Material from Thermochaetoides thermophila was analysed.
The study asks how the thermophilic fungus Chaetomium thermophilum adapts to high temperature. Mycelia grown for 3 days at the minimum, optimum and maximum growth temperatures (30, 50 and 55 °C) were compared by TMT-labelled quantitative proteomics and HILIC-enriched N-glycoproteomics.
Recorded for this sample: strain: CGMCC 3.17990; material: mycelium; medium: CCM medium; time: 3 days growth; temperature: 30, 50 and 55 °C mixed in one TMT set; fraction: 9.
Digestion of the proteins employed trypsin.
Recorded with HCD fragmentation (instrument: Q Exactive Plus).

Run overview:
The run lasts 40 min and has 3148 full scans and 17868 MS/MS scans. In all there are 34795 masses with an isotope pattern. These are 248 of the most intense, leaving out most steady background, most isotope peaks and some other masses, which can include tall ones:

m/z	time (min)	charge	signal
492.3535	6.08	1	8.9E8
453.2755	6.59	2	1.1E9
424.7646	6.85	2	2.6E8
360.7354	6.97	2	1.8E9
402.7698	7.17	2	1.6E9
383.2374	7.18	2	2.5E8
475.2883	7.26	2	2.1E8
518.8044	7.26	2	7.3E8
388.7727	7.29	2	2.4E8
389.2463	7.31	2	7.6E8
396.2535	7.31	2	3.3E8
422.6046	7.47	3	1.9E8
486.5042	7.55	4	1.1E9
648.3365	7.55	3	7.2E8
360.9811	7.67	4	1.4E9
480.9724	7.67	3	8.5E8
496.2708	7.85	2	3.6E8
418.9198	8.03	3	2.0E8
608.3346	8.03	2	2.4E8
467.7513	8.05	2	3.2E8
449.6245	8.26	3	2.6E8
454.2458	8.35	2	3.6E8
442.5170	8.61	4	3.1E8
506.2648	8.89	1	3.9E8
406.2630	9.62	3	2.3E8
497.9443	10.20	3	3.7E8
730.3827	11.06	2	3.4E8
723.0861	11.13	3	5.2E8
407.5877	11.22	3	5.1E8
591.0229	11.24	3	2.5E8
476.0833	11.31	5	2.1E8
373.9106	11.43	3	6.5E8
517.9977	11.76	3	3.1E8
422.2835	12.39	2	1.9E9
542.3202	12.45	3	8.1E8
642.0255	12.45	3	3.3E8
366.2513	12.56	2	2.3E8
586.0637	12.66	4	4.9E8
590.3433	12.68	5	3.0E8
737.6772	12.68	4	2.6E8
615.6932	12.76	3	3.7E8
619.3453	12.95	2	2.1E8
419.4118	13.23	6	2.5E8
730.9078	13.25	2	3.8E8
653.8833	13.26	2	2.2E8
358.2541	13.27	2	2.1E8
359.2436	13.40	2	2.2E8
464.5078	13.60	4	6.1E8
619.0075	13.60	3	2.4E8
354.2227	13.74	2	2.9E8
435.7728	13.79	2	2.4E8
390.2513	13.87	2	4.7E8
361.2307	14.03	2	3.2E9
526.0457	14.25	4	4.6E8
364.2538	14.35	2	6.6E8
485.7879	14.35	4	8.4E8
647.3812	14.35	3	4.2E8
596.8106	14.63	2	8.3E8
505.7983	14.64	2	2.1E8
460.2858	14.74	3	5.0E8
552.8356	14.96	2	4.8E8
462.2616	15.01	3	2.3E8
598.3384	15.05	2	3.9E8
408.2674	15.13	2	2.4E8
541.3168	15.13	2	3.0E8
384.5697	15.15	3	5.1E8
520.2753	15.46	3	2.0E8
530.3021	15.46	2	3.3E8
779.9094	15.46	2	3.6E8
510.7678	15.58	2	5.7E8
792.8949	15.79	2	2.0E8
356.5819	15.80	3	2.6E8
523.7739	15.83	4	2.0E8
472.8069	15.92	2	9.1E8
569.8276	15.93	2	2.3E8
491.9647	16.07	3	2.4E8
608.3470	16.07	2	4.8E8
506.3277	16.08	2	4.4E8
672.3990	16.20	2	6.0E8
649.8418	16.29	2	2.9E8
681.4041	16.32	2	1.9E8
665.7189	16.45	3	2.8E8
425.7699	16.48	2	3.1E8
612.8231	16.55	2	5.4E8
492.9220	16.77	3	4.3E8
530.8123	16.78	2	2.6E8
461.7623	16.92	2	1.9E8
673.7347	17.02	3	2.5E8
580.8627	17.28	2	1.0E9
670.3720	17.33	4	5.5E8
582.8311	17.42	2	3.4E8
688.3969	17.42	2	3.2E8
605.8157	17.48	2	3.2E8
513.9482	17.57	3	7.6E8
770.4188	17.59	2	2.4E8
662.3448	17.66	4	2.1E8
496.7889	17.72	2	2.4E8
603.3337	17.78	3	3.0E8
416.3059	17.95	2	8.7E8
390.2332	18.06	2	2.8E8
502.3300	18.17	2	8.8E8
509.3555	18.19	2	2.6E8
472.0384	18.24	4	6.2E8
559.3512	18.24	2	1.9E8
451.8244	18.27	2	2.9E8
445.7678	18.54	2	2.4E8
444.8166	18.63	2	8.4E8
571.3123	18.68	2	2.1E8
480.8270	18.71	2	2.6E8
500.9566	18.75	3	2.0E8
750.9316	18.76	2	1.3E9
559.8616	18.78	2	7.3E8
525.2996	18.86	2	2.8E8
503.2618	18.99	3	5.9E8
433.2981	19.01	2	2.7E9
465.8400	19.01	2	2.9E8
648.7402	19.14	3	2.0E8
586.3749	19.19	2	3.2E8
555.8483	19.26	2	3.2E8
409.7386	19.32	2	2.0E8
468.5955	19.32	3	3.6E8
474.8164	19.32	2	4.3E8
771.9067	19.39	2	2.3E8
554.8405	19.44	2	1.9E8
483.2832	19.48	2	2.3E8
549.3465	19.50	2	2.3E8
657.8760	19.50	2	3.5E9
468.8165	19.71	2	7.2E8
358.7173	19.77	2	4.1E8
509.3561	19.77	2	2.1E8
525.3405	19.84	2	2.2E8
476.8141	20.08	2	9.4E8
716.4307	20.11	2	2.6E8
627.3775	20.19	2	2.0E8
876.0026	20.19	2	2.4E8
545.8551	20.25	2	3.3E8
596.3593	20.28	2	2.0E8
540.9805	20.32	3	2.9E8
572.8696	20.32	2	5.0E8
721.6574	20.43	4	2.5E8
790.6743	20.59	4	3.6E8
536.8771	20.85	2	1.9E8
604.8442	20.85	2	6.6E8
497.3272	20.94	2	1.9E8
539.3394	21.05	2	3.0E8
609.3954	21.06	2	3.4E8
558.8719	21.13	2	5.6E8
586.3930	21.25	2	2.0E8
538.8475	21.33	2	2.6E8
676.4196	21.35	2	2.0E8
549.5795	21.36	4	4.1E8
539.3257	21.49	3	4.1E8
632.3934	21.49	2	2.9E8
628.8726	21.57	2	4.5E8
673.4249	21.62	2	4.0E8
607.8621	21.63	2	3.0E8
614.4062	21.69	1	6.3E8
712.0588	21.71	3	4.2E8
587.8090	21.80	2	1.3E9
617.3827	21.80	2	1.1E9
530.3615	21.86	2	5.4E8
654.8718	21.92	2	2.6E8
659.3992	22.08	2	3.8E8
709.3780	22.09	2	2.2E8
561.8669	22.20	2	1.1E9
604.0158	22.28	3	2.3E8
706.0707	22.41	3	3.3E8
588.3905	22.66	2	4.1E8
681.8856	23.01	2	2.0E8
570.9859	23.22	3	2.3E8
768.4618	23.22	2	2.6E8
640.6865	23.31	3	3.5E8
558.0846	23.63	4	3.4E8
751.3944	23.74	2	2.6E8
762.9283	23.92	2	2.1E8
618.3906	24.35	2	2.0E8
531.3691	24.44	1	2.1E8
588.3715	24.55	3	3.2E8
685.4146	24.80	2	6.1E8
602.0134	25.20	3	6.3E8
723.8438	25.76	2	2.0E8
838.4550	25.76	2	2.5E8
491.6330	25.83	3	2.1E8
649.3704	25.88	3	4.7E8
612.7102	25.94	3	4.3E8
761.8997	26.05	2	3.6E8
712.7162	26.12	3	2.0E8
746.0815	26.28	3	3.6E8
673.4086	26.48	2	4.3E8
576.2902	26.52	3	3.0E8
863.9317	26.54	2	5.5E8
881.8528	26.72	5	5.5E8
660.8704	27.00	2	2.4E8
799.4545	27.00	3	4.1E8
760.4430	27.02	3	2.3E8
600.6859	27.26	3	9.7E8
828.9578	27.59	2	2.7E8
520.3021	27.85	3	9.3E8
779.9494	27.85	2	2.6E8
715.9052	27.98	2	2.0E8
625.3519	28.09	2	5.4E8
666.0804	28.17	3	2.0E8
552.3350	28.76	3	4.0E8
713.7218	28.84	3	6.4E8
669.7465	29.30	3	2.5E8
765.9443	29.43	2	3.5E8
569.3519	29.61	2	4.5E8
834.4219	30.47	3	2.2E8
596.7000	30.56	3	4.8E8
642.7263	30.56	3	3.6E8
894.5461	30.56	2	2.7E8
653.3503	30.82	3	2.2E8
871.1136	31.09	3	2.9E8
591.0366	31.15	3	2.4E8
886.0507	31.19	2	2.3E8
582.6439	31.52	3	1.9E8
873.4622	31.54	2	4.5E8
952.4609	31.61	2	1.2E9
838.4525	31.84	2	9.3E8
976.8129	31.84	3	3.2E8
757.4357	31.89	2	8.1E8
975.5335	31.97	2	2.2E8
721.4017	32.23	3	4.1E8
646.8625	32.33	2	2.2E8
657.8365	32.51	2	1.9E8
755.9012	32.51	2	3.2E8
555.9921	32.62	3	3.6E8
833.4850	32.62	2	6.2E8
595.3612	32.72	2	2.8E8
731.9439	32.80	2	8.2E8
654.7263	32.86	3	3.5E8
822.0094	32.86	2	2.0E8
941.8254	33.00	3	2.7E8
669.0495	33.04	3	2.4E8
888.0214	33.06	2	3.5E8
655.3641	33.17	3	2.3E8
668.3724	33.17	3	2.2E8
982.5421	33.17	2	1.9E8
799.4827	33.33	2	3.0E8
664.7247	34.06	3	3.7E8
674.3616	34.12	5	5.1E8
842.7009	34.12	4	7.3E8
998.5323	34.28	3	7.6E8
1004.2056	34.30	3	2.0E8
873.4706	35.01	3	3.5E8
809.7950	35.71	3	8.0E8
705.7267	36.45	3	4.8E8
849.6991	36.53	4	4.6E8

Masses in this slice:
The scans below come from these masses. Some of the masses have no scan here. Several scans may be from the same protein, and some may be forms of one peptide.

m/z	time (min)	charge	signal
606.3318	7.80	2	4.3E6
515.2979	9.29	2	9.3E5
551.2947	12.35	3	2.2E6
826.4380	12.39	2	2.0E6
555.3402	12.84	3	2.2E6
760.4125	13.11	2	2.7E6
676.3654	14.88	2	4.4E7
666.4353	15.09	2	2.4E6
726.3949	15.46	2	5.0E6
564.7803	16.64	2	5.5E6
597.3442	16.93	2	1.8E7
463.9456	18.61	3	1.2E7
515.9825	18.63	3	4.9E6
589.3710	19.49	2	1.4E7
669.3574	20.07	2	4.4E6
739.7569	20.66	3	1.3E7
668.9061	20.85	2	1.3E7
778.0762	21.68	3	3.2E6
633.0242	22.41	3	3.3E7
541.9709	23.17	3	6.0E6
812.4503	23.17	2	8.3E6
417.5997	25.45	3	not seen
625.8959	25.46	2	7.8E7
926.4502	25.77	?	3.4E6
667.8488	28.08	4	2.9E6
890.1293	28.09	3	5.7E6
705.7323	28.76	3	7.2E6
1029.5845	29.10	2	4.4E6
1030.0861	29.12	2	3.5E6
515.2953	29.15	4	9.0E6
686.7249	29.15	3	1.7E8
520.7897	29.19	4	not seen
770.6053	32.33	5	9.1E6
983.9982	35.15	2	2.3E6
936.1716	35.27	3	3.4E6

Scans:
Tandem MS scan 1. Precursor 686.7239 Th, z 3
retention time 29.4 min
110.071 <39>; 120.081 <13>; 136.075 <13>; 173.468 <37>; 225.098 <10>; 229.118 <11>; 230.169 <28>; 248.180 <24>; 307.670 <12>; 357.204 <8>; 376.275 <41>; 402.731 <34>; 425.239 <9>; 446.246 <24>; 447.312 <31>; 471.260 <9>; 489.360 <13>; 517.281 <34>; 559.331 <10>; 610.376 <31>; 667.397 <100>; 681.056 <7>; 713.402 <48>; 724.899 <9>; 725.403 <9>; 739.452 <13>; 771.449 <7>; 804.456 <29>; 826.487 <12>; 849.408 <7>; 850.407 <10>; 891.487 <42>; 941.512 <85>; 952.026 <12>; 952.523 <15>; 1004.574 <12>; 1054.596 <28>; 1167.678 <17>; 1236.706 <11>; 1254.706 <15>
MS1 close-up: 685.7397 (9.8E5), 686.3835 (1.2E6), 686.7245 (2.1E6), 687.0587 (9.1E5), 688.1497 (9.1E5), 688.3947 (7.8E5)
Call: (tmt)-DTAPVIDLLSHGYAK(tmt) (confidence 99%)
From: Large ribosomal subunit protein uL15 (CTHT_0067510, G0SGT6, Chaetomium thermophilum)
Peak assignments:
y4 667.397
b7 941.512
b5 713.402
y6 891.487
y1 376.275
imm(H) 110.071
b3 517.281
y5^2 402.731
y2 447.312
y3 610.376
y5 804.456
b8 1054.596
cleaved tag 230.169
b2 446.246
b9 1167.678
b10 1254.706
imm(Y) 136.075
y7 1004.574
b6 826.487
internal ID 229.118
b10-H2O 1236.706
y8^2 559.331
internal SH 225.098
b12^2 isotope 725.403
internal PVID 425.239
b12^2 724.899
y12^2 771.449

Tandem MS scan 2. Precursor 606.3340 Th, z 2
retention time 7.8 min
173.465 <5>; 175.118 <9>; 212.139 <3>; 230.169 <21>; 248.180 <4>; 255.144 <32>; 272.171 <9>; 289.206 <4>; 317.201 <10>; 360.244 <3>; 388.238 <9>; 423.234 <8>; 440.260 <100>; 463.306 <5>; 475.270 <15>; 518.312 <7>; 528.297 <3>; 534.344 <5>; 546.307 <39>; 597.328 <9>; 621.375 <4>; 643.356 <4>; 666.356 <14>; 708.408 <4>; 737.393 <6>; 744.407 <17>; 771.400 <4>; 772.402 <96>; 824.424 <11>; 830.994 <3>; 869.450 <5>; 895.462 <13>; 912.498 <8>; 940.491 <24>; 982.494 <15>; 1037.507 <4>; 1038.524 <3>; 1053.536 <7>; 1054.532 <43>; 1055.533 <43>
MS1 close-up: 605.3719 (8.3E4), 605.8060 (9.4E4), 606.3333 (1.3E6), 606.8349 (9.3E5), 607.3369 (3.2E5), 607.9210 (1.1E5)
Call: (tmt)-SASAPEPAPR (confidence 99%)
From: Coatomer subunit delta (CTHT_0026330, G0S6I4, Chaetomium thermophilum)
Peak assignments:
y4 440.260
b6 772.402
b4 546.307
y2-NH3 255.144
b8 940.491
cleaved tag 230.169
a6 744.407
b3 475.270
y6 666.356
y9 895.462
y8 824.424
b1 317.201
b2 388.238
y2 272.171
p-H2O^2 597.328
y1 175.118
a8 912.498
y4-NH3 423.234
a4 518.312
y7 737.393
b7 869.450
b5 643.356
a1 289.206
b4-H2O 528.297
a2 360.244

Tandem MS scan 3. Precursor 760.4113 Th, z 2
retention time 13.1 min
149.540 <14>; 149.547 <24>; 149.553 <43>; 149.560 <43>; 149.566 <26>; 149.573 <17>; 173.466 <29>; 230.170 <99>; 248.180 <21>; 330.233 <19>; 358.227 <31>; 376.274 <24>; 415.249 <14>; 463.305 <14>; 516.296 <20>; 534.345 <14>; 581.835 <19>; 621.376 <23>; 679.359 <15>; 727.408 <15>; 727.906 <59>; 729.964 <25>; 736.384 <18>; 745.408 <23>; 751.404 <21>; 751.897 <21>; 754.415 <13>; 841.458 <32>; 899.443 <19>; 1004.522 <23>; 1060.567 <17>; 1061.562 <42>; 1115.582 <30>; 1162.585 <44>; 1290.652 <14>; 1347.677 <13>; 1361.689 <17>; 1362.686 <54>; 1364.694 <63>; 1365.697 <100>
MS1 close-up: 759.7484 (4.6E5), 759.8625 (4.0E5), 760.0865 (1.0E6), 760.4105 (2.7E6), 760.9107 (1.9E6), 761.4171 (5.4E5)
Call: (tmt)-QGTYGYSASK(tmt) (confidence 99%)
From: Reductase-like protein (CTHT_0068090, G0SGZ3, Chaetomium thermophilum)
Peak assignments:
cleaved tag 230.170
y9 1162.585
y6 841.458
b1 358.227
y1 376.274
y7 1004.522
y4 621.376
p-NH3^2 751.897
p-H2O^2 751.404
b3 516.296
b6 899.443
a1 330.233
b5 736.384
b4 679.359
y3 534.345
y2 463.305
b2 415.249

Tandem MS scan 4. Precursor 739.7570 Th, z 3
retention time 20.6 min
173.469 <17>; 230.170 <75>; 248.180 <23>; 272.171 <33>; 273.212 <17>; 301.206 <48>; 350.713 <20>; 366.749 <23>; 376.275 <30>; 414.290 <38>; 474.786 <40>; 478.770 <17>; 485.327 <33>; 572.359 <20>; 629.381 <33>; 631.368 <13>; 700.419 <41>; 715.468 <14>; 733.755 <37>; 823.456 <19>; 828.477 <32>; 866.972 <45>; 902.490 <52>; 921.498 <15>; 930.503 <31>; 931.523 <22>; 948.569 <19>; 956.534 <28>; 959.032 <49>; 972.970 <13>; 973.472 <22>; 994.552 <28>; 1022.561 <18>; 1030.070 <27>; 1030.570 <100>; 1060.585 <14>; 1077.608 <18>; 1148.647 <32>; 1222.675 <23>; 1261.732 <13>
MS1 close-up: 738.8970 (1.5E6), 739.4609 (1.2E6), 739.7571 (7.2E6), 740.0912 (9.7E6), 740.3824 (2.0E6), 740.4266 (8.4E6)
Call: (tmt)-ALASGAQQLAESESIRK(tmt) (confidence 99%)
From: Mitochondrial import inner membrane translocase subunit TIM44 (CTHT_0056450, G0SC98, Chaetomium thermophilum)
Peak assignments:
cleaved tag 230.170
y15^2 902.490
y16^2 959.032
b1 301.206
y14^2 866.972
b6 700.419
y6^2 474.786
b2 414.290
p-H2O^3 733.755
b5 629.381
b3 485.327
y8 1148.647
b7 828.477
y1 376.275
b8 956.534
y4^2 366.749
b4 572.359
y13^2 823.456
y6 948.569
y7 1077.608
a1 273.212
b16^2 921.498
y4-NH3 715.468
y7-NH3 1060.585
y9 1261.732
y9^2 631.368

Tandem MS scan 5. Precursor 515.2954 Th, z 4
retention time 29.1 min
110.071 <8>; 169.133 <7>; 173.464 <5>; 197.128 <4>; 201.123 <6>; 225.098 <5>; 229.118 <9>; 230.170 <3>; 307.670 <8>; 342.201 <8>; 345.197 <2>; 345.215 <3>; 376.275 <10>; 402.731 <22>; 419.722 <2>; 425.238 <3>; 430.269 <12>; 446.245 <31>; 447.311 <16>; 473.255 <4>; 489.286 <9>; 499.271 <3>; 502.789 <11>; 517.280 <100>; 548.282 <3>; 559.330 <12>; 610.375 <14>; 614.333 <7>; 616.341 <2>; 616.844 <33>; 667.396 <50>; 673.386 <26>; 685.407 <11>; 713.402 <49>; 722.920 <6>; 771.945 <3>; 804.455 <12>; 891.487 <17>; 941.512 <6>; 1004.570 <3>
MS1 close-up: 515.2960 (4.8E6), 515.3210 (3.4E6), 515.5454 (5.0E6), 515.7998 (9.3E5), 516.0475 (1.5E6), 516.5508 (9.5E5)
The same neutral mass as scan 1, at another charge and at about the same time. Recurring here: scan 1's y2, y3, y4, y5, y5^2, y6, y7 and y8^2.
Call: (tmt)-DTAPVIDLLSHGYAK(tmt) (confidence 99%)
From: Large ribosomal subunit protein uL15 (CTHT_0067510, G0SGT6, Chaetomium thermophilum)
Peak assignments:
b3 517.280
y4 667.396
b5 713.402
y9^2 616.844
b2 446.245
y10^2 673.386
y5^2 402.731
y6 891.487
y2 447.311
y3 610.375
y5 804.455
y8^2 559.330
a5 685.407
y7^2 502.789
y1 376.275
internal ID 229.118
a3 489.286
imm(H) 110.071
internal IDL 342.201
internal PV-CO 169.133
b4 614.333
y11^2 722.920
internal LS 201.123
b7 941.512
internal SH 225.098
internal PV 197.128
y7 1004.570
b3-H2O 499.271
cleaved tag 230.170
internal PVID 425.238
b1 345.197

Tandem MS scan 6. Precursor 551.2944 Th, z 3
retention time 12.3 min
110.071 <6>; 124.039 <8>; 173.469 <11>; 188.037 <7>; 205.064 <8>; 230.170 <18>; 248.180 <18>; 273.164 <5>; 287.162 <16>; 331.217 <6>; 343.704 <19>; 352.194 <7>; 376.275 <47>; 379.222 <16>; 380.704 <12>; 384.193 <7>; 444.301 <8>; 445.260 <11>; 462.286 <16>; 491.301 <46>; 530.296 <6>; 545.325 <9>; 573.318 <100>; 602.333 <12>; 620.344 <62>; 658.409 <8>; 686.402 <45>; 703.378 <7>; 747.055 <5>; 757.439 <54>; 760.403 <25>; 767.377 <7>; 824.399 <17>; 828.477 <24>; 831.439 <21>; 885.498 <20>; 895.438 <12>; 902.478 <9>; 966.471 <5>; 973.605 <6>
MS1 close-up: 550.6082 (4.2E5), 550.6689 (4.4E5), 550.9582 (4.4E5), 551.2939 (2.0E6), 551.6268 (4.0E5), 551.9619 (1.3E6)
Call: (tmt)-TNQLAAGM(ox)EDK(tmt) (confidence 99%)
From: Mitochondrial import inner membrane translocase subunit TIM44 (CTHT_0056450, G0SC98, Chaetomium thermophilum)
Peak assignments:
b3 573.318
y3 620.344
b5 757.439
y1 376.275
y2 491.301
b4 686.402
y5-CH4SO 760.403
b6 828.477
y6-CH4SO 831.439
b7 885.498
cleaved tag 230.170
y5 824.399
y6 895.438
y3-H2O 602.333
b2 445.260
a3 545.325
y7-CH4SO 902.478
internal GM(ox) 205.064
a4 658.409
y4-CH4SO^2 352.194
y4-CH4SO 703.378
y4^2 384.193
y4 767.377
b1 331.217
y7 966.471

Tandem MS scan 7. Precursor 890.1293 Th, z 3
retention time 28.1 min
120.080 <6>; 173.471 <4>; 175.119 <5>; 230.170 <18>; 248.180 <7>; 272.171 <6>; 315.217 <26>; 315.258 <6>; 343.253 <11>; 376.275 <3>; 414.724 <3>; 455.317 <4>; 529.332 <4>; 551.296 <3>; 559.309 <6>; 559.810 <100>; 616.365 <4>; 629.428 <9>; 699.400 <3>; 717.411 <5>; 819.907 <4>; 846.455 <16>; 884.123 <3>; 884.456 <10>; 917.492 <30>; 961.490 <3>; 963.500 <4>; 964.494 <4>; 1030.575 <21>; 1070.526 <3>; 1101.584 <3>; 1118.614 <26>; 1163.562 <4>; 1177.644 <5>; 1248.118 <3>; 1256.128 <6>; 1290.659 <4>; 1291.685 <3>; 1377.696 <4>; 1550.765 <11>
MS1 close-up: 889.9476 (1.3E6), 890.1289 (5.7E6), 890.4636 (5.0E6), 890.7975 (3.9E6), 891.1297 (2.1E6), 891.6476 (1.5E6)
Call: (tmt)-IWSTEAIFNSGDPNYDK(tmt)PR (confidence 99%)
From: Protein HIR (CTHT_0040880, G0SA37, Chaetomium thermophilum)
Peak assignments:
y7^2 559.810
b6 917.492
y3^2 315.217
y7 1118.614
b7 1030.575
cleaved tag 230.170
b5 846.455
b1 343.253
b12 1550.765
p-NH3^3 884.456
y3 629.428
imm(F) 120.080
a1 315.258
y2 272.171
b8 1177.644
y1 175.119
b4 717.411
b2 529.332
y12^2 819.907
y18^2 1163.562
internal K(tmt)P 455.317
b3 616.365
y9 1290.659
y10 1377.696
b9 1291.685
y7-NH3^2 551.296
y17^2 1070.526
y7-NH3 1101.584
p-H2O^3 884.123
b4-H2O 699.400

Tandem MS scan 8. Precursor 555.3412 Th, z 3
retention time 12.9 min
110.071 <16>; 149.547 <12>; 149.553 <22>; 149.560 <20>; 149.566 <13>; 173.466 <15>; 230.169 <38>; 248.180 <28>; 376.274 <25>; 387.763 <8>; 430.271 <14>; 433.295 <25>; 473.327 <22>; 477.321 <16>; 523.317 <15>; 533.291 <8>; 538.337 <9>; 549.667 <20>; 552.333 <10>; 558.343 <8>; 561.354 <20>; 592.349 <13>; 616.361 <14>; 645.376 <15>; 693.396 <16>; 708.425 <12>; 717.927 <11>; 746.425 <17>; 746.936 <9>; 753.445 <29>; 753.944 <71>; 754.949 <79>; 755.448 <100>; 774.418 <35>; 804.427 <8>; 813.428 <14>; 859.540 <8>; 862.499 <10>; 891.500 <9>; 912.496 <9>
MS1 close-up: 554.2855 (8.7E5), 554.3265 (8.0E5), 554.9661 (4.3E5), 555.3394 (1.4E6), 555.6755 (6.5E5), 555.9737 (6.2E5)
Call: (tmt)-K(tmt)QSGPFQGK(tmt) (confidence 99%)
From: Uncharacterized protein (CTHT_0005230, G0RY33, Chaetomium thermophilum)
Peak assignments:
cleaved tag 230.169
y1 376.274
y2 433.295
p-NH3^3 549.667
y3 561.354
b7^2 616.361
b4^2 430.271
y4 708.425
b6^2 552.333
y6 862.499
b4 859.540

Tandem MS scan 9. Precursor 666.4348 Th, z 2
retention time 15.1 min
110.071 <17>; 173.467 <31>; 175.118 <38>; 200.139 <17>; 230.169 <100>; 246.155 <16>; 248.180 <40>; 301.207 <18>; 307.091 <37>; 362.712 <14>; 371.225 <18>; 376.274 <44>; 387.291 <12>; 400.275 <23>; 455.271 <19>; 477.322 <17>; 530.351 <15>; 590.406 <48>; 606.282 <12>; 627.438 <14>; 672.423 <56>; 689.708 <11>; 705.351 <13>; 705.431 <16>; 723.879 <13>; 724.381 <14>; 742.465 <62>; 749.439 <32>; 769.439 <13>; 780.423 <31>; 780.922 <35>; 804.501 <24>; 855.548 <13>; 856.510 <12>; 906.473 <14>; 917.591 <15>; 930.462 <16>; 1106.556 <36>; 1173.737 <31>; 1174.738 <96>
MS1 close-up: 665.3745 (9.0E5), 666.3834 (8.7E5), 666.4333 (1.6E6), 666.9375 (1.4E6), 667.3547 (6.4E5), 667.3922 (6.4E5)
Call: no peptide assigned

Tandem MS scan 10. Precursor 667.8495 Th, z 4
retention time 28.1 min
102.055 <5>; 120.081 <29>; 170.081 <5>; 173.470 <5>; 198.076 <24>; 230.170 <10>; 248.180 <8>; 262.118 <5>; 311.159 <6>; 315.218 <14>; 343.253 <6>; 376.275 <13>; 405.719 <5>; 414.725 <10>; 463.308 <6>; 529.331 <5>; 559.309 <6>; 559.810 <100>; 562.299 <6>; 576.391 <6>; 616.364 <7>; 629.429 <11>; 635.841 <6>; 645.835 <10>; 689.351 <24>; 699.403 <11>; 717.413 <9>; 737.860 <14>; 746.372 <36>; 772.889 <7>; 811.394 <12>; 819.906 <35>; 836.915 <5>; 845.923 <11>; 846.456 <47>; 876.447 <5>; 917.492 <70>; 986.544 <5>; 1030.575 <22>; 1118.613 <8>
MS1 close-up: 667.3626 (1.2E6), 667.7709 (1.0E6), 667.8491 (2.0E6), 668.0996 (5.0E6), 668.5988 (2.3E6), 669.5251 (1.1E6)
The same neutral mass as scan 7, at another charge and at about the same time. The peaks in common include scan 7's b5, b6, b7, y3, y3^2, y7, y7^2 and y12^2.
Call: (tmt)-IWSTEAIFNSGDPNYDK(tmt)PR (confidence 99%)
From: Protein HIR (CTHT_0040880, G0SA37, Chaetomium thermophilum)
Peak assignments:
y7^2 559.810
b6 917.492
b5 846.456
y11^2 746.372
y12^2 819.906
imm(F) 120.081
y10^2 689.351
b7 1030.575
y11-NH3^2 737.860
y3^2 315.218
y12-NH3^2 811.394
b4-H2O 699.403
y3 629.429
cleaved tag 230.170
y9^2 645.835
b4 717.413
y7 1118.613
b3 616.364
b1 343.253
internal FN 262.118
b2 529.331
y13^2 876.447
imm(E) 102.055

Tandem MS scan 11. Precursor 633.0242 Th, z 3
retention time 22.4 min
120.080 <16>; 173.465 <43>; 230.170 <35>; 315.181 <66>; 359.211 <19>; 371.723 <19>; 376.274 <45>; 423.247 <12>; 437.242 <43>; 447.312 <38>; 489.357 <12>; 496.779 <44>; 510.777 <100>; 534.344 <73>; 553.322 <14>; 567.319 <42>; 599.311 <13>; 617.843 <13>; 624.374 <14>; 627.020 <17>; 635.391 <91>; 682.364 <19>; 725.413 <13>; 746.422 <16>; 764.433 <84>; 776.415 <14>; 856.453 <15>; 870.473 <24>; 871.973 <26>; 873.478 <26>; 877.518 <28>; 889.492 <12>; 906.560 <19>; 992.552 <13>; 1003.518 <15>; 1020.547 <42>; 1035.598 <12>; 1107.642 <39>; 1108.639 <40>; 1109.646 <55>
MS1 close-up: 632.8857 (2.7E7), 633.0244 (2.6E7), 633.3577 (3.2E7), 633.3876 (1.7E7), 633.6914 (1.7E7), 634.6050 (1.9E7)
Call: (tmt)-RQDLMFIETSAK(tmt) (confidence 99%)
From: Putative GTP-binding protein (CTHT_0039390, G0S496, Chaetomium thermophilum)
Peak assignments:
b6^2 510.777
y4 635.391
y5 764.433
y3 534.344
b3^2 315.181
y1 376.274
b5^2 437.242
b7^2 567.319
b6 1020.547
y2 447.312
cleaved tag 230.170
y6 877.518
b5 873.478
b9^2 682.364
b4^2 371.723
p-H2O^3 627.020
imm(F) 120.080
y5-H2O 746.422
b6-NH3 1003.518
b5-NH3 856.453
b4-NH3 725.413
a6 992.552

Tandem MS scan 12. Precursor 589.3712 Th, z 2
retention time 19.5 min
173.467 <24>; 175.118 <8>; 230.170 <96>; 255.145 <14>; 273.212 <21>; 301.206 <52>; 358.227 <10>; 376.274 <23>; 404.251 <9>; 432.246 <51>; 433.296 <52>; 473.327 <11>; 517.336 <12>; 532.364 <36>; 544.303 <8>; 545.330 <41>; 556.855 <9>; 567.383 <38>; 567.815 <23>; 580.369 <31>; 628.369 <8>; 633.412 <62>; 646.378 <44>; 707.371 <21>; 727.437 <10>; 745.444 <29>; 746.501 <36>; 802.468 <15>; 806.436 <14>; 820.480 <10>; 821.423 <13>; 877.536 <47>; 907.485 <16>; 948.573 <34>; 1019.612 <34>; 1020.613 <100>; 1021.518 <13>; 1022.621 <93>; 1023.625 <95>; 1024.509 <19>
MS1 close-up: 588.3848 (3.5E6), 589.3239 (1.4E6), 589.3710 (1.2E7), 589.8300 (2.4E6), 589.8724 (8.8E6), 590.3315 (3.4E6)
Call: (tmt)-AMLTVGK(tmt) (confidence 99%)
From: 2-methoxy-6-polyprenyl-1,4-benzoquinol methylase, mitochondrial (COQ5, G0S8V1, Chaetomium thermophilum)
Peak assignments:
cleaved tag 230.170
y4 633.412
y2 433.296
b1 301.206
b2 432.246
y6 877.536
b4 646.378
b3 545.330
y3 532.364
y5 746.501
p-H2O^2 580.369
b5 745.444
y1 376.274
a1 273.212
b6 802.468
a3 517.336
b5-H2O 727.437
a2 404.251
b4-H2O 628.369
Further peaks fit a co-eluting peptide: (tmt)-QWYVTPR [z=2] - y1 175.118, b2 544.303, b3 707.371, b4 806.436, y6 821.423, b5 907.485

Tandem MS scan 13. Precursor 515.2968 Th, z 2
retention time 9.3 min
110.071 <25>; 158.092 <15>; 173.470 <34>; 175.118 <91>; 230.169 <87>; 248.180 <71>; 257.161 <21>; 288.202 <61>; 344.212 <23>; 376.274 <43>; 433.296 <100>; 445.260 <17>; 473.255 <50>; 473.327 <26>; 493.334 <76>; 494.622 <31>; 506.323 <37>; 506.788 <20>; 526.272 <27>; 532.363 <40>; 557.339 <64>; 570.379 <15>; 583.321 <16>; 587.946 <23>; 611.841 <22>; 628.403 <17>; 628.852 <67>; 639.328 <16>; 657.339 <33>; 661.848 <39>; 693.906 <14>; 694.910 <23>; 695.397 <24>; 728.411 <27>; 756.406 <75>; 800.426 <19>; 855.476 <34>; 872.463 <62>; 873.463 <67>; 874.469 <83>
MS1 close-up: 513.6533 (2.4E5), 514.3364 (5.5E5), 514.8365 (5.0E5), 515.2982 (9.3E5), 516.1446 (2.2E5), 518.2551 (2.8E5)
Call: (tmt)-NEPSVVR (confidence 98%)
From: DNA 5'-3' helicase (CTHT_0002930, G0RZH0, Chaetomium thermophilum)
Peak assignments:
y1 175.118
cleaved tag 230.169
b5 756.406
y5 557.339
b2 473.255
b6 855.476
b4 657.339
a5 728.411
b1 344.212
y2-NH3 257.161
p-NH3^2 506.788
a2 445.260
b4-H2O 639.328
y1-NH3 158.092

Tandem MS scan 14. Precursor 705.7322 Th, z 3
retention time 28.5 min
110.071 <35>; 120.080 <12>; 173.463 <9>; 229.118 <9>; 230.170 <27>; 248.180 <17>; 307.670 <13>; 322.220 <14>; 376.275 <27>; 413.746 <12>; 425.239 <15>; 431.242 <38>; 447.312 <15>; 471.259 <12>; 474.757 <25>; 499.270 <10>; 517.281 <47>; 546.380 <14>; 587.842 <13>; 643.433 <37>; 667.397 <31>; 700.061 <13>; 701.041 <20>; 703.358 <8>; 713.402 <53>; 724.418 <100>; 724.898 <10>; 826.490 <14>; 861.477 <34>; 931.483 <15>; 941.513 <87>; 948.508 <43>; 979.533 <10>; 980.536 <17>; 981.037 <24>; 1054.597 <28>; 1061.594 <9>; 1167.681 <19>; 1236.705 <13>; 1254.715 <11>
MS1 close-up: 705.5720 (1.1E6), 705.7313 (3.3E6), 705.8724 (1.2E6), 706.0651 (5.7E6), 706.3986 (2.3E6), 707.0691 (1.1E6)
Call: no peptide assigned

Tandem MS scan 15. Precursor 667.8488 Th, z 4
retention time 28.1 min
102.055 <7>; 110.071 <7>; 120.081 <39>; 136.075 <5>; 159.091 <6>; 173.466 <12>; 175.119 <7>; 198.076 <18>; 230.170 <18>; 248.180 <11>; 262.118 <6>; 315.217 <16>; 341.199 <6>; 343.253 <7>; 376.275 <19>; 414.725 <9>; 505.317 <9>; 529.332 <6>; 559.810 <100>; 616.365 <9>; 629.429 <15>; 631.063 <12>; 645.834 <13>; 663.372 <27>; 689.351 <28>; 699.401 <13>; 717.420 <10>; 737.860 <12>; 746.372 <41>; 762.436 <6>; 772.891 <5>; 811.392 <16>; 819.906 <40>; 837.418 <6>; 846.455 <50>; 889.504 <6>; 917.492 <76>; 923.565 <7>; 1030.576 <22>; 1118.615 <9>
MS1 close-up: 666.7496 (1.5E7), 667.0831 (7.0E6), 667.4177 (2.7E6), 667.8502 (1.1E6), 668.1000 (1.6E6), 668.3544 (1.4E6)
The same neutral mass as scan 7, at another charge and at about the same time. Recurring here: scan 7's b6, b7, y1, y3, y3^2, y7, y7^2 and y12^2.
Call: (tmt)-IWSTEAIFNSGDPNYDK(tmt)PR (confidence 99%)
From: Protein HIR (CTHT_0040880, G0SA37, Chaetomium thermophilum)
Peak assignments:
y7^2 559.810
b6 917.492
b5 846.455
y11^2 746.372
y12^2 819.906
imm(F) 120.081
y10^2 689.351
b7 1030.576
cleaved tag 230.170
y3^2 315.217
y12-NH3^2 811.392
y3 629.429
y9^2 645.834
b4-H2O 699.401
y11-NH3^2 737.860
b3 616.365
y7 1118.615
b1 343.253
imm(E) 102.055
y1 175.119
internal FN 262.118
imm(W) 159.091
b2 529.332
y5-H2O 889.504
imm(Y) 136.075

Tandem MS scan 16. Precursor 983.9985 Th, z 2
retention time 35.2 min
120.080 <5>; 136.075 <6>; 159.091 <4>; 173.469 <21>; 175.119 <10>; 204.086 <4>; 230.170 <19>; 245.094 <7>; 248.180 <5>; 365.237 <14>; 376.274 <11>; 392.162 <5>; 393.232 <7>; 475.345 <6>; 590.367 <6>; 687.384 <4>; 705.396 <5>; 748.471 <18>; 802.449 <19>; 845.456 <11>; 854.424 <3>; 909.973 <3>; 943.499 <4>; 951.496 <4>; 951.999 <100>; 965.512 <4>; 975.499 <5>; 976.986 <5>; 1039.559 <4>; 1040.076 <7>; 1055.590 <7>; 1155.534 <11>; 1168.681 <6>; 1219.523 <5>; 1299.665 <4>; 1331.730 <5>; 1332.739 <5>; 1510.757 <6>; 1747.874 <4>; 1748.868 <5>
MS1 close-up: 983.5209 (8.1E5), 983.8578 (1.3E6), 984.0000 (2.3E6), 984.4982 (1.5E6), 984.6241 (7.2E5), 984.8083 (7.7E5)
Call: (tmt)-YM(ox)QSYWDLFTVLR (confidence 90%)
From: Sterol 24-C-methyltransferase (CTHT_0006340, G0RYD9, Chaetomium thermophilum)
Peak assignments:
p-CH4SO^2 951.999
cleaved tag 230.170
y6 748.471
a1 365.237
b7-CH4SO 1155.534
y1 175.119
b1 393.232
imm(Y) 136.075
y12-CH4SO 1510.757
b7 1219.523
imm(F) 120.080
y10 1299.665
imm(W) 159.091
b5-CH4SO 854.424

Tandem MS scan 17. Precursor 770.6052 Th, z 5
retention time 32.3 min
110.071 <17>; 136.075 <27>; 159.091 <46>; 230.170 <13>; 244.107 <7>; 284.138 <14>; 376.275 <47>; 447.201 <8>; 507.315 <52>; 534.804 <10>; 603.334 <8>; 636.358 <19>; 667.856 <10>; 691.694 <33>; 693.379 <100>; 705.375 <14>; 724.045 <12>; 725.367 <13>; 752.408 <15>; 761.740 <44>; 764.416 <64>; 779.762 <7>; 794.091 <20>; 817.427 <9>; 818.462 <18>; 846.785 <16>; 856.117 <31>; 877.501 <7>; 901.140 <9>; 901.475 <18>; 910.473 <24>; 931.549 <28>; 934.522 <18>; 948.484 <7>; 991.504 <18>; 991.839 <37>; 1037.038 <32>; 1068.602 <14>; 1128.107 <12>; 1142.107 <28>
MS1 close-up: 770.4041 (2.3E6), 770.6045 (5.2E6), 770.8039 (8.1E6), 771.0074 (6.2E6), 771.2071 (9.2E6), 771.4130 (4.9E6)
Call: (tmt)-AAGFELLHHEDLAARPDPIPWYWGIAGEMK(tmt) (confidence 99%)
From: Sterol 24-C-methyltransferase (CTHT_0006340, G0RYD9, Chaetomium thermophilum)
Peak assignments:
y4 693.379
y5 764.416
y2 507.315
y1 376.275
imm(W) 159.091
b19^3 761.740
b24^3 isotope 991.839
b17^3 691.694
b17^2 1037.038
b21^3 856.117
b7 931.549
b19^2 1142.107
imm(Y) 136.075
b22^3 910.473
b20^3 794.091
y3 636.358
b6 818.462
y7 934.522
b24^3 991.504
imm(H) 110.071
b5 705.375
internal PW 284.138
b8 1068.602
cleaved tag 230.170
b11^2 725.367
b18^3 724.045
b10^2 667.856
b8^2 534.804
b13^2 817.427
internal PWY 447.201
b9^2 603.334
y6 877.501
internal WG 244.107

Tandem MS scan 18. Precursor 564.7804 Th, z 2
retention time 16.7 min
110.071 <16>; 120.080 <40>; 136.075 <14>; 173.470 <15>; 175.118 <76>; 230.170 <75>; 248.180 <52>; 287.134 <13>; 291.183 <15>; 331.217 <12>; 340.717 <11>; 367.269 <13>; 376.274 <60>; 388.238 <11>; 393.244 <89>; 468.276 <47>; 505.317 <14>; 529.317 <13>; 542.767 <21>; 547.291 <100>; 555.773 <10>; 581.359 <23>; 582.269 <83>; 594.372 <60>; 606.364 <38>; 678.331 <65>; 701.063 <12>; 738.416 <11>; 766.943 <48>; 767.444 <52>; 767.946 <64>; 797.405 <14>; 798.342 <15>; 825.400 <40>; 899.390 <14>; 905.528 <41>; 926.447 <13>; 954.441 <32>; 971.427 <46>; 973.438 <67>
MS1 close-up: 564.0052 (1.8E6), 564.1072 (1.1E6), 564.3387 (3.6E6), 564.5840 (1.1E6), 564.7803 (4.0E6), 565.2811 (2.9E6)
Call: (tmt)-TTDMFER (confidence 98%)
From: Coatomer subunit delta (CTHT_0026330, G0S6I4, Chaetomium thermophilum)
Peak assignments:
b3 547.291
y4 582.269
y1 175.118
cleaved tag 230.170
b4 678.331
b5 825.400
imm(F) 120.080
b6 954.441
y6 798.342
a5 797.405
y2-NH3 287.134
a6 926.447
b1 331.217
p-H2O^2 555.773

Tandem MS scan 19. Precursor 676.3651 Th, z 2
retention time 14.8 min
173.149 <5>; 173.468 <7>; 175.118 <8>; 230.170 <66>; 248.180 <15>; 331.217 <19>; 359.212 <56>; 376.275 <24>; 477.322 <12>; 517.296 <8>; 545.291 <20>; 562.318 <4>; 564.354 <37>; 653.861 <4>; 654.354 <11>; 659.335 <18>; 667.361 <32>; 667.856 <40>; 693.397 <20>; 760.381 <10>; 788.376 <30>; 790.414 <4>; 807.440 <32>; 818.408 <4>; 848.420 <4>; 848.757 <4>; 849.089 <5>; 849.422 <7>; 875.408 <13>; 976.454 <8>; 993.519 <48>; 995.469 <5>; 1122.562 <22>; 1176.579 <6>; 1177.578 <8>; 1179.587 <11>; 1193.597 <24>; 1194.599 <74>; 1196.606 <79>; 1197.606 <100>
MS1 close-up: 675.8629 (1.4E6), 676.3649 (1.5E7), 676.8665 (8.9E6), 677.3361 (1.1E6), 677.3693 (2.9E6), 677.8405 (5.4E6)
Call: (tmt)-EWNESTK(tmt) (confidence 99%)
From: Mitochondrial import inner membrane translocase subunit TIM44 (CTHT_0056450, G0SC98, Chaetomium thermophilum)
Peak assignments:
cleaved tag 230.170
b1 359.212
y6 993.519
p-NH3^2 667.856
y3 564.354
y5 807.440
p-H2O^2 667.361
b4 788.376
y1 376.275
b2 545.291
y4 693.397
a1 331.217
b3 659.335
b5 875.408
y2 477.322
a4 760.381
b6 976.454
a2 517.296
y5-NH3 790.414

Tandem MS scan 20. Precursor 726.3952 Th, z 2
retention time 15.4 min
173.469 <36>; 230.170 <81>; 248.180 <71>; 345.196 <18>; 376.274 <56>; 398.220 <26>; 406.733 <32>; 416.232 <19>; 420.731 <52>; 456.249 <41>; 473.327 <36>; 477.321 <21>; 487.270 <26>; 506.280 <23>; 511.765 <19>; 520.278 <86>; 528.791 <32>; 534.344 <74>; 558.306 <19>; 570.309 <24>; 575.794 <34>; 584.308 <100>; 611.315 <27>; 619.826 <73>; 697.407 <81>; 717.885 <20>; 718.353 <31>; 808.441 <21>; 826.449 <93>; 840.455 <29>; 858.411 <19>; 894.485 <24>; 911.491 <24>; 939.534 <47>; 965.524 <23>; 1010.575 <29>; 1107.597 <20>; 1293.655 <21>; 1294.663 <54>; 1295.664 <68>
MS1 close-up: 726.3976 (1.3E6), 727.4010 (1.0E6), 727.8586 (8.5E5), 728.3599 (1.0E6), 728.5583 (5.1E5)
Call: (tmt)-DAAAGNEFAK(tmt) (confidence 99%)
From: DNA-directed RNA polymerase (CTHT_0035550, G0S6Z1, Chaetomium thermophilum)
Peak assignments:
cleaved tag 230.170
y1 376.274
b3 487.270
b2-H2O 398.220
y6 894.485
y7 965.524
y9 1107.597
p-NH3^2 717.885
b2 416.232
b7 858.411
b4 558.306
b1 345.196

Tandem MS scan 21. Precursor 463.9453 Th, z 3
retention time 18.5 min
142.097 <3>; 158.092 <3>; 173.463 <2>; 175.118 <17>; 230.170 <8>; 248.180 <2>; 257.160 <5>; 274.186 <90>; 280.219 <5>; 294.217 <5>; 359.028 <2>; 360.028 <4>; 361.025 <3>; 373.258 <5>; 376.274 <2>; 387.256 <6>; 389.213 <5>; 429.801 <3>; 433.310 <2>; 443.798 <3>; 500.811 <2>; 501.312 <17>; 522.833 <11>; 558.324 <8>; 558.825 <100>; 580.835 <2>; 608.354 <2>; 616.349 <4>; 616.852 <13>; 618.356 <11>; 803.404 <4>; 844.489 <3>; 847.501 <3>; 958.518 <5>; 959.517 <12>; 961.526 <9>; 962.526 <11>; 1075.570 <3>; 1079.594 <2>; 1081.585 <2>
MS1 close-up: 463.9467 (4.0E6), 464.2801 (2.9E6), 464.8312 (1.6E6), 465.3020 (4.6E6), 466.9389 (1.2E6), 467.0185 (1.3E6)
Call: (tmt)-K(tmt)WIDDVR (confidence 99%)
From: Putative GTP-binding protein (CTHT_0039390, G0S496, Chaetomium thermophilum)
Peak assignments:
b5^2 558.825
y2 274.186
b4^2 501.312
y1 175.118
cleaved tag 230.170
b2^2 387.256
y2-NH3 257.160
y3 389.213
b1^2 294.217
y6 803.404
b3^2 443.798
y1-NH3 158.092
b6^2 608.354

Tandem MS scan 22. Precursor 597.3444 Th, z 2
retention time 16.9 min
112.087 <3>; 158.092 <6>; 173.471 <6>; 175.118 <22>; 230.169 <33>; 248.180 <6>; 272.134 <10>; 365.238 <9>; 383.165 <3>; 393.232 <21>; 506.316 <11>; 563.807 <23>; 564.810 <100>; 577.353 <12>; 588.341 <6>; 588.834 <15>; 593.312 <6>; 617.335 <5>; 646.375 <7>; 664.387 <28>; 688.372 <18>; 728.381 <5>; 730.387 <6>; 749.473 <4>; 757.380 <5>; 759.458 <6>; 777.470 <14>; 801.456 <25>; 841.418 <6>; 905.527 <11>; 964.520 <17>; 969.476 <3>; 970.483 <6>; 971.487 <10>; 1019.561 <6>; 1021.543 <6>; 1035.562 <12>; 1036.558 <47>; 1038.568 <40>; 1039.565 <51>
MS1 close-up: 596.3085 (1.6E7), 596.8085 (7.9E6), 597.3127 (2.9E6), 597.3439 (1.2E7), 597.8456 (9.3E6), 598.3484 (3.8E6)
Call: (tmt)-YIASLQNR (confidence 99%)
From: Geranylgeranyl transferase type-2 subunit beta (CTHT_0057280, G0SCH8, Chaetomium thermophilum)
Peak assignments:
cleaved tag 230.169
b4 664.387
y7 801.456
y1 175.118
b1 393.232
y6 688.372
p-NH3^2 588.834
b5 777.470
b3 577.353
b6 905.527
b2 506.316
y2-NH3 272.134
a1 365.238
b4-H2O 646.375
b5-H2O 759.458
p-H2O^2 588.341
b7 1019.561
y1-NH3 158.092
y5 617.335
a5 749.473
imm(R-NH3) 112.087

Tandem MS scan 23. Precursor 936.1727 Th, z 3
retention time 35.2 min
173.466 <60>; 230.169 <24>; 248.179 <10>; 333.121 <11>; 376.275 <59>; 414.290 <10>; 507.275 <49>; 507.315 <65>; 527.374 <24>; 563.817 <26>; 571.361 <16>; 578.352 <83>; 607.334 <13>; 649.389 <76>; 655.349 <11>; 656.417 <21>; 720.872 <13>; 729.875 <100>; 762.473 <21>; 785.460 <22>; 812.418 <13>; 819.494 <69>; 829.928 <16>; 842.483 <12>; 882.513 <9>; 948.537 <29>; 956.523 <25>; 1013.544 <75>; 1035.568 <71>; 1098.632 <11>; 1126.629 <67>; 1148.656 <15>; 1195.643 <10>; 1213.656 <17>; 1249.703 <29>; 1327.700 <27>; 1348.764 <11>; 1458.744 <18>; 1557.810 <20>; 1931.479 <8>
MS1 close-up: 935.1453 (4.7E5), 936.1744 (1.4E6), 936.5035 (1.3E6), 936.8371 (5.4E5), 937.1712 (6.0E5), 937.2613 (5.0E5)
Call: (tmt)-LAIEEGNGISNMVTISEGLAAMK(tmt) (confidence 99%)
From: Sterol 24-C-methyltransferase (CTHT_0006340, G0RYD9, Chaetomium thermophilum)
Peak assignments:
y3 578.352
y4 649.389
b8 1013.544
y8 1035.568
y6 819.494
b9 1126.629
y2 507.315
y1 376.275
y10 1249.703
y7 948.537
b11 1327.700
b7 956.523
cleaved tag 230.169
b3 527.374
b5 785.460
y5 762.473
b4 656.417
b13 1557.810
b12 1458.744
b10 1213.656
y9 1148.656
b6 842.483
internal SNM 333.121
a9 1098.632
y11 1348.764
b2 414.290
b10-H2O 1195.643

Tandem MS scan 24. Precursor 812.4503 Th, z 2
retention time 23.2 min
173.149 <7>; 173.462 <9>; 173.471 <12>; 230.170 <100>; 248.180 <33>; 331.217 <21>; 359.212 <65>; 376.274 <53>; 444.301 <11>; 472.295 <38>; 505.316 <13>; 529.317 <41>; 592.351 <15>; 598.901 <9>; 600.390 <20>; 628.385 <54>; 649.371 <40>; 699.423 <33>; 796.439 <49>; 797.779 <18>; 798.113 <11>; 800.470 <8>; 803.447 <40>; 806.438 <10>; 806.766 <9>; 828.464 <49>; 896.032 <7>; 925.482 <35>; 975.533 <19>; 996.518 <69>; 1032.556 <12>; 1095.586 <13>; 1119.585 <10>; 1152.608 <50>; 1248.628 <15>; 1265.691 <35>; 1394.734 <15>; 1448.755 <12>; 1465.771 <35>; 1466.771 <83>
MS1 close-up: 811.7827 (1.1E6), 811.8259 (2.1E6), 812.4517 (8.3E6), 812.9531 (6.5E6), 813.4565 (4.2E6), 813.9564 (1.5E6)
Call: (tmt)-ELGVAEFGSEK(tmt) (confidence 99%)
From: GCS light chain (CTHT_0051000, G0SD97, Chaetomium thermophilum)
Peak assignments:
cleaved tag 230.170
y7 996.518
b1 359.212
b4 628.385
y1 376.274
y9 1152.608
y5 796.439
b6 828.464
b3 529.317
p-H2O^2 803.447
y4 649.371
b2 472.295
y10 1265.691
y6 925.482
b5 699.423
a1 331.217
a4 600.390
b7 975.533
y3 592.351
b10 1248.628
y8 1095.586
y2 505.316
b8 1032.556
a2 444.301
b9 1119.585
a6 800.470

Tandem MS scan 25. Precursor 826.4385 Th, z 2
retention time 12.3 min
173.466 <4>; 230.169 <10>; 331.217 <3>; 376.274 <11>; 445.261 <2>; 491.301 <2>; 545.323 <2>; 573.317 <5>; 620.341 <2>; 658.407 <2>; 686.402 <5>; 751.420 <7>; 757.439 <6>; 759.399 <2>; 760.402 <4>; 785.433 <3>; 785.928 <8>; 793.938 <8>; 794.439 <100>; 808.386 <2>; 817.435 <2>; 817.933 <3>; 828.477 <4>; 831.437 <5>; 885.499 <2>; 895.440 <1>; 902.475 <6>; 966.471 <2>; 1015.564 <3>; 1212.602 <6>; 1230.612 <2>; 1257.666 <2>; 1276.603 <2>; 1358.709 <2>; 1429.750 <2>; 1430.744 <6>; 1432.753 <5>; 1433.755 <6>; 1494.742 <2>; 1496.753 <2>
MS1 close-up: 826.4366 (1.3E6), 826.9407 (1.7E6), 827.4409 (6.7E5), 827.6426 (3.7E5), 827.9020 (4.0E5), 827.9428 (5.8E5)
Same neutral mass as scan 6, in a different charge state and at about the same time. Recurring here: scan 6's b5, b6, b7, y1, y2, y3, y6 and y7.
Call: (tmt)-TNQLAAGM(ox)EDK(tmt) (confidence 99%)
From: Mitochondrial import inner membrane translocase subunit TIM44 (CTHT_0056450, G0SC98, Chaetomium thermophilum)
Peak assignments:
p-CH4SO^2 794.439
y1 376.274
cleaved tag 230.169
b5 757.439
b10-CH4SO 1212.602
y7-CH4SO 902.475
b3 573.317
b4 686.402
y6-CH4SO 831.437
y5-CH4SO 760.402
b6 828.477
p-NH3^2 817.933
y8-CH4SO 1015.564
b1 331.217
b2 445.261
y10-CH4SO 1257.666
p-H2O^2 817.435
a3 545.323
a4 658.407
b7 885.499
y2 491.301
y3 620.341
b10 1276.603
y7 966.471
y6 895.440

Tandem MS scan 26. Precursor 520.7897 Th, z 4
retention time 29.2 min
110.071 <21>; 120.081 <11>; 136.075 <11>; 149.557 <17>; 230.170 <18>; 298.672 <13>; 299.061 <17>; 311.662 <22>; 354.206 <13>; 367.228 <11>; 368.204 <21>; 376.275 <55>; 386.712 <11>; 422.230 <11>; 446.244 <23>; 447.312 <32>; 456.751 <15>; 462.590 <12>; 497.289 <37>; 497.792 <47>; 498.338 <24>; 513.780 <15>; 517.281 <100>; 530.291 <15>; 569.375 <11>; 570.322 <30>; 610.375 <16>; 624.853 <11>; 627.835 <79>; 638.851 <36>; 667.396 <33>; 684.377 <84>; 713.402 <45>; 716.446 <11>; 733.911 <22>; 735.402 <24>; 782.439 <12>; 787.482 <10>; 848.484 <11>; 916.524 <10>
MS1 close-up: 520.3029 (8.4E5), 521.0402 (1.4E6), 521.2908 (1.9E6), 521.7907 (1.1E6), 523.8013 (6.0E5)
Call: unassigned

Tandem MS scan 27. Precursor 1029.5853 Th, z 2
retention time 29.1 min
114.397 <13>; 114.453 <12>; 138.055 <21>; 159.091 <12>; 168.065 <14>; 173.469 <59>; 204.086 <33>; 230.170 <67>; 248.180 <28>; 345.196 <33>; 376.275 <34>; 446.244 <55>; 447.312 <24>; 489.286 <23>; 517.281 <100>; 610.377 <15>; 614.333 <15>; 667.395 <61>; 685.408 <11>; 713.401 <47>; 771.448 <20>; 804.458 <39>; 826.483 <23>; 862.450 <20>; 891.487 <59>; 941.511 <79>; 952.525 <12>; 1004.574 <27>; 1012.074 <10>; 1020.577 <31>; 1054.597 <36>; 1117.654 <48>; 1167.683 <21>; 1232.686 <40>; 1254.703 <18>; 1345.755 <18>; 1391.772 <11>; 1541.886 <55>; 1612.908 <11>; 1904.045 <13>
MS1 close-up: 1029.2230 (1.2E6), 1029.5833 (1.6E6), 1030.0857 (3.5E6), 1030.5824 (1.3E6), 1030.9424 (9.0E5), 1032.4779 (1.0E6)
Same neutral mass as scan 5, in a different charge state and at about the same time. The peaks in common include that scan's b7, y1, y2, y3, y4, y5, y6 and y7.
Call: (tmt)-DTAPVIDLLSHGYAK(tmt) (confidence 99%)
From: Large ribosomal subunit protein uL15 (CTHT_0067510, G0SGT6, Chaetomium thermophilum)
Peak assignments:
b3 517.281
b7 941.511
cleaved tag 230.170
y4 667.395
y6 891.487
y12 1541.886
b2 446.244
y8 1117.654
b5 713.401
y9 1232.686
y5 804.458
b8 1054.597
y1 376.275
b1 345.196
p-H2O^2 1020.577
y7 1004.574
y2 447.312
b6 826.483
a3 489.286
b9 1167.683
y12^2 771.448
b10 1254.703
y10 1345.755
b4 614.333
y3 610.377
y13 1612.908
b11 1391.772
a5 685.408

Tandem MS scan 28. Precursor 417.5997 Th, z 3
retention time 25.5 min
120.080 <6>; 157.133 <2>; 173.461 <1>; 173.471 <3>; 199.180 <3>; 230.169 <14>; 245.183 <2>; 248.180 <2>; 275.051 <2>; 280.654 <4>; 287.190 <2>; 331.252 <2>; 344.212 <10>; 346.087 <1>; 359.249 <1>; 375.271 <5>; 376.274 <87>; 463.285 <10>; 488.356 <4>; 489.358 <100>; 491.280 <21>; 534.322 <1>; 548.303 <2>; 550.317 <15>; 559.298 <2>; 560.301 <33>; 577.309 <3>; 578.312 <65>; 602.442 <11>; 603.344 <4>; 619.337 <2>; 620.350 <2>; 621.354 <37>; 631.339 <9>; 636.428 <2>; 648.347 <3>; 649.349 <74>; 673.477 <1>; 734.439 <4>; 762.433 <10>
Call: (tmt)-GGFSAILK(tmt) (confidence 99%)
From: Sterol 24-C-methyltransferase (CTHT_0006340, G0RYD9, Chaetomium thermophilum)
Peak assignments:
y2 489.358
y1 376.274
b5 649.349
b4 578.312
a5 621.354
b4-H2O 560.301
b3 491.280
a4 550.317
cleaved tag 230.169
y3 602.442
b2 344.212
a3 463.285
b6 762.433
b5-H2O 631.339
imm(F) 120.080
a6 734.439
b1 287.190
y2^2 245.183
y1-NH3 359.249
y4 673.477

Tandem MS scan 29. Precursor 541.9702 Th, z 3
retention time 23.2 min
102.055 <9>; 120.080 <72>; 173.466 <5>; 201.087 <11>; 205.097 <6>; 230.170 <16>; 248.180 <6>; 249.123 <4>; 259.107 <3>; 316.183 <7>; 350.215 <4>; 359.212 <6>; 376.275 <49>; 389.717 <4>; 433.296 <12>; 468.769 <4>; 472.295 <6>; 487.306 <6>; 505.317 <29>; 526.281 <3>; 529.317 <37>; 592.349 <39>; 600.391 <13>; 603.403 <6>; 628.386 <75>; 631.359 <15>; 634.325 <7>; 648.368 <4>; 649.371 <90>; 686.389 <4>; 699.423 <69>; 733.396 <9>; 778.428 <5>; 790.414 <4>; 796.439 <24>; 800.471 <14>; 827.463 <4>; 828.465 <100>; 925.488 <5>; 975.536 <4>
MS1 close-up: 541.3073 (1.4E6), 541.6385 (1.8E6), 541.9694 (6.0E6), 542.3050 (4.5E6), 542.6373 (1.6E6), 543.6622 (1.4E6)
Same neutral mass as scan 24, in a different charge state and at about the same time. Shared peaks include that scan's b6, b7, y1, y2, y3, y4, y5 and y6.
Call: (tmt)-ELGVAEFGSEK(tmt) (confidence 99%)
From: GCS light chain (CTHT_0051000, G0SD97, Chaetomium thermophilum)
Peak assignments:
b6 828.465
y4 649.371
b4 628.386
imm(F) 120.080
b5 699.423
y1 376.275
y3 592.349
b3 529.317
y2 505.317
y5 796.439
cleaved tag 230.170
y4-H2O 631.359
a6 800.471
a4 600.391
internal AE 201.087
imm(E) 102.055
y4-H2O^2 316.183
y2-H2O 487.306
b2 472.295
b1 359.212
internal FG 205.097
y5-H2O 778.428
y6 925.488
b7 975.536
y5-H2O^2 389.717

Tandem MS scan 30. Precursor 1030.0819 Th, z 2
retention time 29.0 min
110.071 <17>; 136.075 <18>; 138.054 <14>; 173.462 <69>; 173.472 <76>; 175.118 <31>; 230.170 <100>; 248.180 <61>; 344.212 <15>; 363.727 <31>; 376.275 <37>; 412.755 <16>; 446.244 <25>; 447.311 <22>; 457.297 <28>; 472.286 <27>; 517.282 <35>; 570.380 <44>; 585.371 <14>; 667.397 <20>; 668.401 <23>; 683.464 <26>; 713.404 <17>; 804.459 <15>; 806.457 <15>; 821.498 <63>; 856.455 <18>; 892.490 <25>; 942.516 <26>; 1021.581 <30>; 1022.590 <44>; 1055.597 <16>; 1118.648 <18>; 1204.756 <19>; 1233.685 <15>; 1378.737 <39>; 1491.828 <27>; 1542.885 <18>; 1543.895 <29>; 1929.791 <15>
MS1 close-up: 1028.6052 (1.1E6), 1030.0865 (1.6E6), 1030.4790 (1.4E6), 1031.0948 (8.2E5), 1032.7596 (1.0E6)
Call: (tmt)-DTAPVIDLLSHGYAK(tmt) as its M+1 isotope (confidence 99%)
From: Large ribosomal subunit protein uL15 (CTHT_0067510, G0SGT6, Chaetomium thermophilum)
Peak assignments:
cleaved tag 230.170
y1 376.275
b3 517.282
b2 446.244
y4 isotope 668.401
y2 447.311
y4 667.397
imm(Y) 136.075
b5 713.404
imm(H) 110.071
y5 804.459

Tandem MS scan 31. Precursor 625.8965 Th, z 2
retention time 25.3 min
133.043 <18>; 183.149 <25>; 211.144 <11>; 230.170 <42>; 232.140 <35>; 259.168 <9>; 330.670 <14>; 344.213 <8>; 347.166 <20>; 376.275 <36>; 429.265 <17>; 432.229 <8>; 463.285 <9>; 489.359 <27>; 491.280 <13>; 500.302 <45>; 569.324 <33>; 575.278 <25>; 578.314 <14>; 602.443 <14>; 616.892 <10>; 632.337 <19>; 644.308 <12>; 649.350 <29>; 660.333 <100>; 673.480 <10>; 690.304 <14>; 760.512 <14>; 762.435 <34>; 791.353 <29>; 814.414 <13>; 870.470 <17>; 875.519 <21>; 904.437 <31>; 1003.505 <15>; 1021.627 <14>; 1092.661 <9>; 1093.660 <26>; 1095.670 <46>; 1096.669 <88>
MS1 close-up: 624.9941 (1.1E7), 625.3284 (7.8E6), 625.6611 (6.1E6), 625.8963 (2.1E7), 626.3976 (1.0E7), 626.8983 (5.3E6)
Same neutral mass as scan 28, in a different charge state and at about the same time. The peaks in common include scan 28's b3, b4, b5, b6, y1, y2, y3 and y4.
Call: (tmt)-GGFSAILK(tmt) (confidence 99%)
From: Sterol 24-C-methyltransferase (CTHT_0006340, G0RYD9, Chaetomium thermophilum)
Peak assignments:
cleaved tag 230.170
y1 376.275
b6 762.435
b5 649.350
y2 489.359
b7 875.519
y5 760.512
b4 578.314
y3 602.443
b3 491.280
p-H2O^2 616.892
y4 673.480
a3 463.285
b2 344.213

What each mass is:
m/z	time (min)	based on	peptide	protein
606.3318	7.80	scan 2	(tmt)-SASAPEPAPR	Coatomer subunit delta (G0S6I4)
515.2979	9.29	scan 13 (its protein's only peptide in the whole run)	(tmt)-NEPSVVR	DNA 5'-3' helicase (G0RZH0) (rests on one peptide)
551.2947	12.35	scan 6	(tmt)-TNQLAAGM(ox)EDK(tmt)	Mitochondrial import inner membrane translocase subunit TIM44 (G0SC98)
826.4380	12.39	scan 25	(tmt)-TNQLAAGM(ox)EDK(tmt)	Mitochondrial import inner membrane translocase subunit TIM44 (G0SC98)
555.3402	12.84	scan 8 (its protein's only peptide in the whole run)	(tmt)-K(tmt)QSGPFQGK(tmt)	Uncharacterized protein (G0RY33) (rests on one peptide)
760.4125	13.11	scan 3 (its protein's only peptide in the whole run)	(tmt)-QGTYGYSASK(tmt)	Reductase-like protein (G0SGZ3) (rests on one peptide)
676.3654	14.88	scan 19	(tmt)-EWNESTK(tmt)	Mitochondrial import inner membrane translocase subunit TIM44 (G0SC98)
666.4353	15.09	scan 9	not assigned	-
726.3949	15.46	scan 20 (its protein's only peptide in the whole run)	(tmt)-DAAAGNEFAK(tmt)	DNA-directed RNA polymerase (G0S6Z1) (rests on one peptide)
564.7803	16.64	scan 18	(tmt)-TTDMFER	Coatomer subunit delta (G0S6I4)
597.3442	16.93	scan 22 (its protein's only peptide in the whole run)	(tmt)-YIASLQNR	Geranylgeranyl transferase type-2 subunit beta (G0SCH8) (rests on one peptide)
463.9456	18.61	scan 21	(tmt)-K(tmt)WIDDVR	Putative GTP-binding protein (G0S496)
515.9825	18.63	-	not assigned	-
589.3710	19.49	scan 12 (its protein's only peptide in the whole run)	(tmt)-AMLTVGK(tmt)	COQ5 (rests on one peptide)
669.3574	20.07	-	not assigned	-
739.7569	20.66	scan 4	(tmt)-ALASGAQQLAESESIRK(tmt)	Mitochondrial import inner membrane translocase subunit TIM44 (G0SC98)
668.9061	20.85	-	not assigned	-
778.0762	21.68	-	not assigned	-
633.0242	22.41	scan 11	(tmt)-RQDLMFIETSAK(tmt)	Putative GTP-binding protein (G0S496)
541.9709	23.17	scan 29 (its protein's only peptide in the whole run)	(tmt)-ELGVAEFGSEK(tmt)	GCS light chain (G0SD97) (rests on one peptide)
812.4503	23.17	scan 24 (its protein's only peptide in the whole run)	(tmt)-ELGVAEFGSEK(tmt)	GCS light chain (G0SD97) (rests on one peptide)
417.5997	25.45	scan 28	(tmt)-GGFSAILK(tmt)	Sterol 24-C-methyltransferase (G0RYD9)
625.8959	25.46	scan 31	(tmt)-GGFSAILK(tmt)	Sterol 24-C-methyltransferase (G0RYD9)
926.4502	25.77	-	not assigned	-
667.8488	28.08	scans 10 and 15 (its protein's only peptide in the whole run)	(tmt)-IWSTEAIFNSGDPNYDK(tmt)PR	Protein HIR (G0SA37) (rests on one peptide)
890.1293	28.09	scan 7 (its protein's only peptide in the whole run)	(tmt)-IWSTEAIFNSGDPNYDK(tmt)PR	Protein HIR (G0SA37) (rests on one peptide)
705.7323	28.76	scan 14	not assigned	-
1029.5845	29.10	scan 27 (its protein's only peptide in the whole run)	(tmt)-DTAPVIDLLSHGYAK(tmt)	Large ribosomal subunit protein uL15 (G0SGT6) (rests on one peptide)
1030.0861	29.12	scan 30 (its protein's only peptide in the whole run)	(tmt)-DTAPVIDLLSHGYAK(tmt) as its M+1 isotope	Large ribosomal subunit protein uL15 (G0SGT6) (rests on one peptide)
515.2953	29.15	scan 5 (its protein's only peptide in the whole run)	(tmt)-DTAPVIDLLSHGYAK(tmt)	Large ribosomal subunit protein uL15 (G0SGT6) (rests on one peptide)
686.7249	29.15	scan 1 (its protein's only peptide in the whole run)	(tmt)-DTAPVIDLLSHGYAK(tmt)	Large ribosomal subunit protein uL15 (G0SGT6) (rests on one peptide)
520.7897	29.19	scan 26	not assigned	-
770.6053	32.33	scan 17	(tmt)-AAGFELLHHEDLAARPDPIPWYWGIAGEMK(tmt)	Sterol 24-C-methyltransferase (G0RYD9)
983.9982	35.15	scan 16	(tmt)-YM(ox)QSYWDLFTVLR	Sterol 24-C-methyltransferase (G0RYD9)
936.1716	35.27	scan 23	(tmt)-LAIEEGNGISNMVTISEGLAAMK(tmt)	Sterol 24-C-methyltransferase (G0RYD9)

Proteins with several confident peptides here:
- Scans 2 and 18: 2 peptides of Coatomer subunit delta (CTHT_0026330, G0S6I4, Chaetomium thermophilum). These scans cover residues 233-239 and 257-266 of its 513 residues.
- Scans 4, 6, 19 and 25: 3 peptides of Mitochondrial import inner membrane translocase subunit TIM44 (CTHT_0056450, G0SC98, Chaetomium thermophilum). These scans cover residues 158-181 and 474-484 of its 522 residues.
- Scans 11 and 21: 2 peptides of Putative GTP-binding protein (CTHT_0039390, G0S496, Chaetomium thermophilum). These scans cover residues 112-118 and 153-164 of its 213 residues.
- Scans 16, 17, 23, 28 and 31: 4 peptides of Sterol 24-C-methyltransferase (CTHT_0006340, G0RYD9, Chaetomium thermophilum). These scans cover residues 34-41 and 255-320 of its 382 residues.